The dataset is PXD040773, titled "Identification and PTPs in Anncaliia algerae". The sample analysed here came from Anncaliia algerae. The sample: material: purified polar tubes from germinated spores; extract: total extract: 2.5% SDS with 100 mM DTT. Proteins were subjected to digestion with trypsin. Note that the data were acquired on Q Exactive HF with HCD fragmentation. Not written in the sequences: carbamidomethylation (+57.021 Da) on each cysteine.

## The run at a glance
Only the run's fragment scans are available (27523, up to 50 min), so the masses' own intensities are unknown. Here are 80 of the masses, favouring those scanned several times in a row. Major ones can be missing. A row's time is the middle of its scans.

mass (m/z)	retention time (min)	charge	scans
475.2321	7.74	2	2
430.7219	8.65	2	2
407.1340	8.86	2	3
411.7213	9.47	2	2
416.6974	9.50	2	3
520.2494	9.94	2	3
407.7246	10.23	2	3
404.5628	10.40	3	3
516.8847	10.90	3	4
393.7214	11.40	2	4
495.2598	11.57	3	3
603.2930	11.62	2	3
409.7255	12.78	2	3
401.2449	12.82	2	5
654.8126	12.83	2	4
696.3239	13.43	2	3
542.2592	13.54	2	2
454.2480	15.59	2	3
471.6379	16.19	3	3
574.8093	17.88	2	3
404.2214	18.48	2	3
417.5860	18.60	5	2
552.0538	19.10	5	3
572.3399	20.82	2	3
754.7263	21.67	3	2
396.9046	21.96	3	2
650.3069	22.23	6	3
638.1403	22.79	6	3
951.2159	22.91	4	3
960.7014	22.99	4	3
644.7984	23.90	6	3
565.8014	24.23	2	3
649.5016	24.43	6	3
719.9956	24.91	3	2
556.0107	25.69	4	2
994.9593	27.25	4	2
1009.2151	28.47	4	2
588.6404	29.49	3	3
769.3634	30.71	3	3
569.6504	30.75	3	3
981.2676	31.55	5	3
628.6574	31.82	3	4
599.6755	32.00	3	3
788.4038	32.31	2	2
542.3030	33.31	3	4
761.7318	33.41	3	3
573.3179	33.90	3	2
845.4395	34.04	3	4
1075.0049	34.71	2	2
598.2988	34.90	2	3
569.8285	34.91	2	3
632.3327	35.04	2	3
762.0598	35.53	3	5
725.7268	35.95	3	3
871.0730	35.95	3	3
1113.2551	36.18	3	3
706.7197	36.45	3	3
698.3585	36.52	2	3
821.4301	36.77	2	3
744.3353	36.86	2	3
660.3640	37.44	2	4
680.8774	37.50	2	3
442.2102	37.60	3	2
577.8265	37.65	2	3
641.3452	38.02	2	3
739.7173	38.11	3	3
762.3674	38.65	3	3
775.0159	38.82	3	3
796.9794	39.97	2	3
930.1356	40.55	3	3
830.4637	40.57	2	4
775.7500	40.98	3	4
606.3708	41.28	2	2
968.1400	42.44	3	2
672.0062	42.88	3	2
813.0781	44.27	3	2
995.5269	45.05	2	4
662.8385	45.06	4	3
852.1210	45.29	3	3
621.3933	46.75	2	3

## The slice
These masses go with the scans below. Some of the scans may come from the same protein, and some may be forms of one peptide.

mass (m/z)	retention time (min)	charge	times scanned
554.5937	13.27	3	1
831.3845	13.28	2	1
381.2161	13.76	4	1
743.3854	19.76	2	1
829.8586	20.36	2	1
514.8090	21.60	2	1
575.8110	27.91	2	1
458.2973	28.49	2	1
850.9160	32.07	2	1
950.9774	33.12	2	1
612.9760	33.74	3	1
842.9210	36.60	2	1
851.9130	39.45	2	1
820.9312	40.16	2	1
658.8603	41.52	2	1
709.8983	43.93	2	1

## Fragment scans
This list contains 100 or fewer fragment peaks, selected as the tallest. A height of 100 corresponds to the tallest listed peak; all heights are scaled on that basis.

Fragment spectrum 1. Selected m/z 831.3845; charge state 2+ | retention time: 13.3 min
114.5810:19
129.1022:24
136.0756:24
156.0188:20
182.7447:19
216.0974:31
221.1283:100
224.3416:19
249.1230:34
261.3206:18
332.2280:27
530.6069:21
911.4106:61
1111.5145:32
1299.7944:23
Annotation:
| m/z | ion |
|---|---|
| 129.1022 | y1-H2O |
| 136.0756 | imm. Y |
| 216.0974 | int SQ |
| 221.1283 | a2 |
| 249.1230 | b2 |
| 332.2280 | y3 |
| 911.4106 | y8 |
| 1111.5145 | y10 |
Proposed peptides:
* TFSQSTVGYDEDGKK - 0.90

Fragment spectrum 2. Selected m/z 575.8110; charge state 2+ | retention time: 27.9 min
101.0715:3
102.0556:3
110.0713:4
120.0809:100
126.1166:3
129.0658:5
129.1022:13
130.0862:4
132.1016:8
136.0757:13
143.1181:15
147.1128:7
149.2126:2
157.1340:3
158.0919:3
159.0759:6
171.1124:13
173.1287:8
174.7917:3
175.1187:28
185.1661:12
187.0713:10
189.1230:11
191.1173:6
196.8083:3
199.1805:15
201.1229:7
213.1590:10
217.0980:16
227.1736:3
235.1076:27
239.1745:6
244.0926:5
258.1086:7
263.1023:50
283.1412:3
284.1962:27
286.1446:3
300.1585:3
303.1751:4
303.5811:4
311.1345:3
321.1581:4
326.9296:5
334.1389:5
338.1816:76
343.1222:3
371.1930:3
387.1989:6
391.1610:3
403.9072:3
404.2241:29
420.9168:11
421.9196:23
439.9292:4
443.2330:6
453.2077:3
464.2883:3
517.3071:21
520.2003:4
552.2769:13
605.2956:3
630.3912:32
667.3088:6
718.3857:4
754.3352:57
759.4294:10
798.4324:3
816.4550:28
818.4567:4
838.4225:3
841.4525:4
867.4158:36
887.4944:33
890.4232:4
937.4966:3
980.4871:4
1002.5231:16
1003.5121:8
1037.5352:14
Annotation:
| m/z | ion |
|---|---|
| 136.0757 | imm. Y |
| 143.1181 | a2 |
| 158.0919 | y1-NH3 |
| 171.1124 | b2 |
| 175.1187 | y1 |
| 284.1962 | b3 |
| 321.1581 | y2-NH3 |
| 338.1816 | y2 |
| 453.2077 | y3 |
| 552.2769 | y4 |
| 667.3088 | y5 |
| 754.3352 | y6 |
| 867.4158 | y7 |
Proposed peptides:
* LGIISDVDYR - 0.99

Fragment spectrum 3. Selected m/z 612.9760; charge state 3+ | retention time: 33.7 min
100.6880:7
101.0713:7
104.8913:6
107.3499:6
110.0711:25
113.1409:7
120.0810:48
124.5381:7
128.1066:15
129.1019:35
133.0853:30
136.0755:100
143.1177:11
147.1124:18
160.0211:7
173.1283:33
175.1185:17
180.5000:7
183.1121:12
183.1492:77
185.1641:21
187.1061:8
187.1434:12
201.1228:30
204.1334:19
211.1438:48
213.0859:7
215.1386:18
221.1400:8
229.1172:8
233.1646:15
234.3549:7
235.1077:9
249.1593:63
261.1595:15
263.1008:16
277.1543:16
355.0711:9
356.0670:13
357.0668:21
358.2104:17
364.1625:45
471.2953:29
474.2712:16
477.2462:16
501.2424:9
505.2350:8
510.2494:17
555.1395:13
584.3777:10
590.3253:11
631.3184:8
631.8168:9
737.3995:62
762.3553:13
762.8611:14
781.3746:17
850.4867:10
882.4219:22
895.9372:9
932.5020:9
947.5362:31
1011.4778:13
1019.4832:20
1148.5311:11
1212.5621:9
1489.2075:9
Annotation:
| m/z | ion |
|---|---|
| 110.0711 | imm. H |
| 120.0810 | imm. F |
| 136.0755 | imm. Y |
| 173.1283 | a2 |
| 175.1185 | y1 |
| 183.1121 | b2-H2O |
| 201.1228 | b2 |
| 501.2424 | y8-H2O^2 |
| 510.2494 | y8^2 |
| 631.3184 | y10^2 |
| 631.8168 | y10^2 iso1 |
| 762.3553 | y12^2 |
| 762.8611 | y12^2 iso1 |
| 781.3746 | y6 |
| 882.4219 | y7 |
| 1019.4832 | y8 |
| 1148.5311 | y9 |
Proposed peptides:
* VTIFDLEHTSNELYR - 0.99

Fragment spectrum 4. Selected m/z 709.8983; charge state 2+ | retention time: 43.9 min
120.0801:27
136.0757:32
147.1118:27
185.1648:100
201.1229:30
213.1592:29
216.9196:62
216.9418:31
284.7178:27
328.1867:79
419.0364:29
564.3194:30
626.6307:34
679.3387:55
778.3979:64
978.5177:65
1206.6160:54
Annotation:
| m/z | ion |
|---|---|
| 120.0801 | imm. F |
| 185.1648 | a2 |
| 201.1229 | int TV |
| 213.1592 | b2 |
| 328.1867 | b3 |
| 564.3194 | y4 |
| 679.3387 | y5 |
| 778.3979 | y6 |
| 978.5177 | y8 |
| 1206.6160 | y10 |
Proposed peptides:
* VLDLTVVDFLER - 0.99

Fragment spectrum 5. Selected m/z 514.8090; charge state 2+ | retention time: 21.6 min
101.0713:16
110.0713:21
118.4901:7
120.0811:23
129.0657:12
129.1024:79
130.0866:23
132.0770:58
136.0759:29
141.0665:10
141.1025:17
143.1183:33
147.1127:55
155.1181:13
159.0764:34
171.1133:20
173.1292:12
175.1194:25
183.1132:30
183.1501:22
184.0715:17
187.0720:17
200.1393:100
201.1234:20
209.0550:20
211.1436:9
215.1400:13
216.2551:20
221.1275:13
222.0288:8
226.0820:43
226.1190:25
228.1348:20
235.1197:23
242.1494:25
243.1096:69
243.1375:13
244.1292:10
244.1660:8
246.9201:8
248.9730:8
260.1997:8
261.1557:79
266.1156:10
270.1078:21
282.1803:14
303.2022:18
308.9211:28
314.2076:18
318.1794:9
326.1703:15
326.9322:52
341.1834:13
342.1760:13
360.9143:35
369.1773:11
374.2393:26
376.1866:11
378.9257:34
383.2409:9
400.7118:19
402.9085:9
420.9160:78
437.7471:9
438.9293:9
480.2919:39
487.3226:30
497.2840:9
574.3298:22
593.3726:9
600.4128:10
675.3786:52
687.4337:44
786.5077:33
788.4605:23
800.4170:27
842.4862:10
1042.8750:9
Annotation:
| m/z | ion |
|---|---|
| 101.0713 | imm. Q |
| 129.1024 | y1-H2O |
| 130.0866 | y1-NH3 |
| 147.1127 | y1 |
| 226.0820 | b2-NH3 |
| 243.1096 | b2 |
| 244.1292 | y2-NH3 |
| 244.1660 | y4^2 |
| 261.1557 | y2 |
| 314.2076 | int SIL |
| 342.1760 | b3 |
| 374.2393 | y3 |
| 487.3226 | y4 |
| 600.4128 | y5 |
| 687.4337 | y6 |
| 786.5077 | y7 |
Proposed peptides:
* NQVSILLNK - 0.99

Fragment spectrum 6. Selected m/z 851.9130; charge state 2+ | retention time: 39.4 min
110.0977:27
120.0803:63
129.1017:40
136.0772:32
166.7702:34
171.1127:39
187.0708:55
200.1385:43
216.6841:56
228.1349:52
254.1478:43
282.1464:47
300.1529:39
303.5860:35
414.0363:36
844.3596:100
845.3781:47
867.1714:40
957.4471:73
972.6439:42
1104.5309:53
Annotation:
| m/z | ion |
|---|---|
| 120.0803 | imm. F |
| 129.1017 | y1-H2O |
| 171.1127 | int GL |
| 187.0708 | b2 |
| 282.1464 | b3-H2O |
| 300.1529 | b3 |
| 844.3596 | y8 |
| 957.4471 | y9 |
| 1104.5309 | y10 |
Proposed peptides:
* EGLEGLFISSSDSFSK - 0.90

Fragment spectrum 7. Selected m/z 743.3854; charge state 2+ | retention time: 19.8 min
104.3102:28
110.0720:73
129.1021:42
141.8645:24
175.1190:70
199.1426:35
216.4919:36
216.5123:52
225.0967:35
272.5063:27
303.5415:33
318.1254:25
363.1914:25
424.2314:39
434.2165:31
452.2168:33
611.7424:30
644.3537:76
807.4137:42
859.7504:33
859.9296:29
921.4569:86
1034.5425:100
Annotation:
| m/z | ion |
|---|---|
| 110.0720 | imm. H |
| 175.1190 | y1 |
| 225.0967 | int SH |
| 318.1254 | y2-NH3 |
| 434.2165 | y3 |
| 644.3537 | y5 |
| 807.4137 | y6 |
| 921.4569 | y7 |
| 1034.5425 | y8 |
Proposed peptides:
* INSHLNYPIVCR - 0.99

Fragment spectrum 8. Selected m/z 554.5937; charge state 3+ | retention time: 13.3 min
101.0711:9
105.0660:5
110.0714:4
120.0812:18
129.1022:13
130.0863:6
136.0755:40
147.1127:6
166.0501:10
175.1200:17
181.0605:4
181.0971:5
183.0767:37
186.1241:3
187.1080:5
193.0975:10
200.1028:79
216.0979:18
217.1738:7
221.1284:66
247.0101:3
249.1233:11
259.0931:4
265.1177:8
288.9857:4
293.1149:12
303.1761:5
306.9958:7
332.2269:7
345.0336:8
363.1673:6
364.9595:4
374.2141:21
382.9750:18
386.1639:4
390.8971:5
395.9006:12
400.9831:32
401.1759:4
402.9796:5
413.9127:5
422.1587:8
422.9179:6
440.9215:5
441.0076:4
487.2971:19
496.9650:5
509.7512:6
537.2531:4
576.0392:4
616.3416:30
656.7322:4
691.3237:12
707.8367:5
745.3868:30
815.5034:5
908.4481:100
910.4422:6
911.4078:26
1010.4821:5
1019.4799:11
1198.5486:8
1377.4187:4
Same neutral mass as scan 1, in a different charge state and at about the same time. The peaks in common include scan 1's b2, y3 and y8.
Annotation:
| m/z | ion |
|---|---|
| 101.0711 | imm. Q |
| 120.0812 | imm. F |
| 129.1022 | y1-H2O |
| 130.0863 | y1-NH3 |
| 136.0755 | imm. Y |
| 147.1127 | y1 |
| 221.1284 | a2 |
| 249.1233 | b2 |
| 332.2269 | y3 |
| 691.3237 | y6 |
| 911.4078 | y8 |
| 1010.4821 | y9 |
| 1198.5486 | y11 |
Proposed peptides:
* TFSQSTVGYDEDGKK - 0.99
Probably co-isolated: AQYEEIAQR/2 at m/z 554.28, with y1 175.1200, b2 200.1028, y2 303.1761, b3 363.1673, y3 374.2141, y4 487.2971, y5 616.3416, y6 745.3868, y7 908.4481

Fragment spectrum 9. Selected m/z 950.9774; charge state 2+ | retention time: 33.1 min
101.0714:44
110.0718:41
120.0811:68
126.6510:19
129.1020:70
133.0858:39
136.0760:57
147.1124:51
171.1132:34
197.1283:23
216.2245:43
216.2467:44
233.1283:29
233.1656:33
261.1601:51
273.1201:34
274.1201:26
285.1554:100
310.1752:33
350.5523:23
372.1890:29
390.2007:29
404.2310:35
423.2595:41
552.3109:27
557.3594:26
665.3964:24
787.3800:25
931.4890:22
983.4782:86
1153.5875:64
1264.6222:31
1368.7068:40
Annotation:
| m/z | ion |
|---|---|
| 101.0714 | imm. Q |
| 120.0811 | imm. F |
| 129.1020 | y1-H2O |
| 136.0760 | imm. Y |
| 147.1124 | y1 |
| 171.1132 | b2 |
| 273.1201 | int SQG |
| 274.1201 | int CL |
| 285.1554 | b3 |
| 310.1752 | y2 |
| 423.2595 | y3 |
| 552.3109 | y4 |
| 665.3964 | y5 |
| 787.3800 | b8-H2O |
| 983.4782 | y8 |
| 1153.5875 | y10 |
| 1264.6222 | y11-NH3 |
| 1368.7068 | y12 |
Proposed peptides:
* LGNFTSQGIGTCLELYK - 0.99

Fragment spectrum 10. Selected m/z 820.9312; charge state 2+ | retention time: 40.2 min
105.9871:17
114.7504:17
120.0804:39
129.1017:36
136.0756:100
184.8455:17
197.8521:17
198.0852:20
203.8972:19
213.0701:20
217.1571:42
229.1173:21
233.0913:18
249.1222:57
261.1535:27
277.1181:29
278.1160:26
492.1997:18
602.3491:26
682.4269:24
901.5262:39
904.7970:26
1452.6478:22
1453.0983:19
Annotation:
| m/z | ion |
|---|---|
| 120.0804 | imm. F |
| 129.1017 | y1-H2O |
| 136.0756 | imm. Y |
| 229.1173 | int DL |
| 249.1222 | a2 |
| 261.1535 | y2 |
| 277.1181 | b2 |
| 278.1160 | int YN |
| 602.3491 | y5 |
| 901.5262 | y8 |
Proposed peptides:
* EFYNSVSLVDLINK - 0.90

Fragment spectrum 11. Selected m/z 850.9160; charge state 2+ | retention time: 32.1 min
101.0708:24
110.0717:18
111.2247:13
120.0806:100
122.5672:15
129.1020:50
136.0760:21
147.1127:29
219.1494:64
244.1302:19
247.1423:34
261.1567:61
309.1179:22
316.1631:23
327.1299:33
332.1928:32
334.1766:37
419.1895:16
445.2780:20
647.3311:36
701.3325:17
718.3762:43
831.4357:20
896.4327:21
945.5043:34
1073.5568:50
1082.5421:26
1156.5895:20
Annotation:
| m/z | ion |
|---|---|
| 120.0806 | imm. F |
| 129.1020 | y1-H2O |
| 147.1127 | y1 |
| 219.1494 | a2 |
| 244.1302 | y2-NH3 |
| 247.1423 | b2 |
| 261.1567 | y2 |
| 316.1631 | b3-H2O |
| 332.1928 | y3 |
| 334.1766 | b3 |
| 445.2780 | y4 |
| 647.3311 | y6 |
| 718.3762 | y7 |
| 945.5043 | y9 |
| 1073.5568 | y11 |
| 1156.5895 | y12-CH4SO |
Proposed peptides:
* VFSFM[Oxidation]GANIASDIANK - 0.99

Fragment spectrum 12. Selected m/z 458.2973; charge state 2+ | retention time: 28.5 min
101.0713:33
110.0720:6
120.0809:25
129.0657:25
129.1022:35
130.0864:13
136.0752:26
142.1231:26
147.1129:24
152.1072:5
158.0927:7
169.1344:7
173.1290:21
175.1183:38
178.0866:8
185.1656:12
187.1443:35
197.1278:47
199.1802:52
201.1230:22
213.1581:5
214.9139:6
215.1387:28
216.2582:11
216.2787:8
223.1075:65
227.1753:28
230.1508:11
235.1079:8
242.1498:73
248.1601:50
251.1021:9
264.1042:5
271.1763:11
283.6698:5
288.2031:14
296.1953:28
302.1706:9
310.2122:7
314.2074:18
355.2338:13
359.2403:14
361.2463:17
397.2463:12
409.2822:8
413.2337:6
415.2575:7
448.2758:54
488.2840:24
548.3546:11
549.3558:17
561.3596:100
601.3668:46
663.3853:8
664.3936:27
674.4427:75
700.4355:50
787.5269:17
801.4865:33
Annotation:
| m/z | ion |
|---|---|
| 101.0713 | a2 |
| 129.0657 | b2 |
| 129.1022 | y1-H2O |
| 130.0864 | y1-NH3 |
| 147.1129 | y1 |
| 230.1508 | y2-H2O |
| 242.1498 | b3 |
| 248.1601 | y2 |
| 302.1706 | int SLT |
| 355.2338 | b4 |
| 361.2463 | y3 |
| 415.2575 | int ISLT |
| 448.2758 | y4 |
| 561.3596 | y5 |
| 674.4427 | y6 |
| 787.5269 | y7 |
Proposed peptides:
* GALLISLTK - 0.99
Probably co-isolated: ITVLEALR/2 at m/z 457.79, with y1 175.1183, b2 215.1387, y2 288.2031, b3 314.2074, y3 359.2403, y4 488.2840, y5 601.3668, y6 700.4355, y7 801.4865

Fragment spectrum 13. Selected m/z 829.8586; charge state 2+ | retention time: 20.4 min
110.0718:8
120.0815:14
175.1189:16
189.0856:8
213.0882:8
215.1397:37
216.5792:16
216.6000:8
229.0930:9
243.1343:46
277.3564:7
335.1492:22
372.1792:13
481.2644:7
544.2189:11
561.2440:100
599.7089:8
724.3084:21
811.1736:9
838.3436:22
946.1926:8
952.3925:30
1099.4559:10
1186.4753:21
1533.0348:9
Annotation:
| m/z | ion |
|---|---|
| 120.0815 | imm. F |
| 175.1189 | y1 |
| 189.0856 | int TS |
| 215.1397 | a2 |
| 229.0930 | int NN |
| 243.1343 | b2 |
| 335.1492 | y2 |
| 372.1792 | b3 |
| 544.2189 | y4-NH3 |
| 561.2440 | y4 |
| 724.3084 | y5 |
| 838.3436 | y6 |
| 952.3925 | y7 |
| 1099.4559 | y8 |
| 1186.4753 | y9 |
Proposed peptides:
* LEETSFNNYPECR - 0.99

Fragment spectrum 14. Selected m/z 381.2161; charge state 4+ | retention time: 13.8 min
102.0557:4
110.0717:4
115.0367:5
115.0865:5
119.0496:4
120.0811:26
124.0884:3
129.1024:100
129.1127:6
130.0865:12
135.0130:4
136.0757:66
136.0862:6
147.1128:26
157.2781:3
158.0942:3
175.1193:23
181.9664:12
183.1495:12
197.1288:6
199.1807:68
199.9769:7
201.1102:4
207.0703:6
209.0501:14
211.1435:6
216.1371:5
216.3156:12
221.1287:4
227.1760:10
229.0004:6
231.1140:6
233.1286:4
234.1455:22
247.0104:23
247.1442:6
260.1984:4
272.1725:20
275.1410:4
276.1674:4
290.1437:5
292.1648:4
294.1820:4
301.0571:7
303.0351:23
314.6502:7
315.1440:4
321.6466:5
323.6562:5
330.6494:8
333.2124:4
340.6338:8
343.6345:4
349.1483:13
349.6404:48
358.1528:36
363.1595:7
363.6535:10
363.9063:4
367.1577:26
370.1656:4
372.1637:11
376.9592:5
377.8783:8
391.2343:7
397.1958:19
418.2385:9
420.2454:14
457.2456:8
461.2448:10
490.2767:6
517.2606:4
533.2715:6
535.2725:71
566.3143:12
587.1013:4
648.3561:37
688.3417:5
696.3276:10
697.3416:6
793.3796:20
Annotation:
| m/z | ion |
|---|---|
| 129.1127 | imm. R |
| 136.0757 | imm. Y |
| 158.0942 | y1-NH3 |
| 175.1193 | y1 |
| 201.1102 | y3-NH3^2 |
| 275.1410 | b2-NH3 |
| 290.1437 | y2 |
| 292.1648 | b2 |
| 376.9592 | precursor-NH3^4 |
| 377.8783 | y9^3 |
| 391.2343 | b3 |
| 397.1958 | y6^2 |
| 418.2385 | y3 |
| 461.2448 | y7^2 |
| 533.2715 | y4 |
| 566.3143 | y9^2 |
| 696.3276 | y5 |
| 793.3796 | y6 |
Proposed peptides:
* YKVPLKPYDKDR - 0.99

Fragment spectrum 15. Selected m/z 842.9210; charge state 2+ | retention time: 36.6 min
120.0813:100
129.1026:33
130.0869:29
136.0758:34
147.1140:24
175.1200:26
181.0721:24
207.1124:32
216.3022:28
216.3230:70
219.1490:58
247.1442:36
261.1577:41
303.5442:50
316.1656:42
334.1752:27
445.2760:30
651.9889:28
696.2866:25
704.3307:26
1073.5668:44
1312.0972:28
Compared with scan 11, the neutral mass is about 15.99 Da lighter. The peaks in common include scan 11's b2, b3, y1, y2, y4 and y11.
Annotation:
| m/z | ion |
|---|---|
| 120.0813 | imm. F |
| 129.1026 | y1-H2O |
| 130.0869 | y1-NH3 |
| 147.1140 | y1 |
| 219.1490 | a2 |
| 247.1442 | b2 |
| 261.1577 | y2 |
| 316.1656 | b3-H2O |
| 334.1752 | b3 |
| 445.2760 | y4 |
| 1073.5668 | y11 |
Proposed peptides:
* VFSFMGANIASDIANK - 0.90

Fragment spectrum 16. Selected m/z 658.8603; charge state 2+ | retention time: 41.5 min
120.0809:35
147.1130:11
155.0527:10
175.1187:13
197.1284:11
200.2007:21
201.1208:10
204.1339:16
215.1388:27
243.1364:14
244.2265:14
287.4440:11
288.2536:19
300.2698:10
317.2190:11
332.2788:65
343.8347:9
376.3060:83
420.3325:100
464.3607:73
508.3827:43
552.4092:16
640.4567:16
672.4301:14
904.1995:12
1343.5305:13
Annotation:
| m/z | ion |
|---|---|
| 147.1130 | y1 |
| 204.1339 | y2 |
| 215.1388 | a2 |
| 243.1364 | b2 |
| 317.2190 | y3 |
| 672.4301 | y6 |
Proposed peptides:
* ELECILEIIGK - 0.90

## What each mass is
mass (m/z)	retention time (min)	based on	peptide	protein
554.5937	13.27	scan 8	TFSQSTVGYDEDGKK	Glycerol-3-phosphate dehydrogenase [NAD(+)] (A0A059F2H4)
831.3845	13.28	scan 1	TFSQSTVGYDEDGKK	Glycerol-3-phosphate dehydrogenase [NAD(+)] (A0A059F2H4)
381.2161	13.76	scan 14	YKVPLKPYDKDR	Ribosomal protein S4 (A0A059F428)
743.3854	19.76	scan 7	INSHLNYPIVCR	Glycerol-3-phosphate dehydrogenase [NAD(+)] (A0A059F2H4)
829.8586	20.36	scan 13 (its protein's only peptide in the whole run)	LEETSFNNYPECR	Phosphatidylinositol transfer protein N-terminal domain-containing protein (A0A059F420) (rests on one peptide)
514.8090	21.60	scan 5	NQVSILLNK	Glycerol-3-phosphate dehydrogenase [NAD(+)] (A0A059F2H4)
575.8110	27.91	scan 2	LGIISDVDYR	Ribosomal protein S4 (A0A059F428)
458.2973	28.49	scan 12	GALLISLTK	Glycerol-3-phosphate dehydrogenase [NAD(+)] (A0A059F2H4)
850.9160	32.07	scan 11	VFSFM[Oxidation]GANIASDIANK	Glycerol-3-phosphate dehydrogenase [NAD(+)] (A0A059F2H4)
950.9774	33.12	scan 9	LGNFTSQGIGTCLELYK	Glycerol-3-phosphate dehydrogenase [NAD(+)] (A0A059F2H4)
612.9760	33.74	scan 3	VTIFDLEHTSNELYR	Uncharacterized protein (A0A059F100)
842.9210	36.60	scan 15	VFSFMGANIASDIANK	Glycerol-3-phosphate dehydrogenase [NAD(+)] (A0A059F2H4)
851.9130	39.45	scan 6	EGLEGLFISSSDSFSK	Uncharacterized protein (A0A059F100)
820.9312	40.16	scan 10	EFYNSVSLVDLINK	Glycerol-3-phosphate dehydrogenase [NAD(+)] (A0A059F2H4)
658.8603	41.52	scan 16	ELECILEIIGK	Uncharacterized protein (A0A059F3S9)
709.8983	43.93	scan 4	VLDLTVVDFLER	Ribosomal protein S4 (A0A059F428)

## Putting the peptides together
- Scans 1, 5, 7, 8, 9, 10, 11, 12 and 15: 7 peptides of Glycerol-3-phosphate dehydrogenase [NAD(+)] (H312_01191, A0A059F2H4). These scans cover residues 34-56, 109-117, 139-169, 277-293 and 298-309 of its 331 residues.
- Scans 2, 4 and 14: 3 peptides of Ribosomal protein S4 (H312_00789, A0A059F428). These scans cover residues 10-21, 80-89 and 101-112 of its 186 residues.
- Scans 3 and 6: 2 peptides of Uncharacterized protein (H312_01618, A0A059F100). These scans cover residues 3083-3097 and 3109-3124 of its 3183 residues.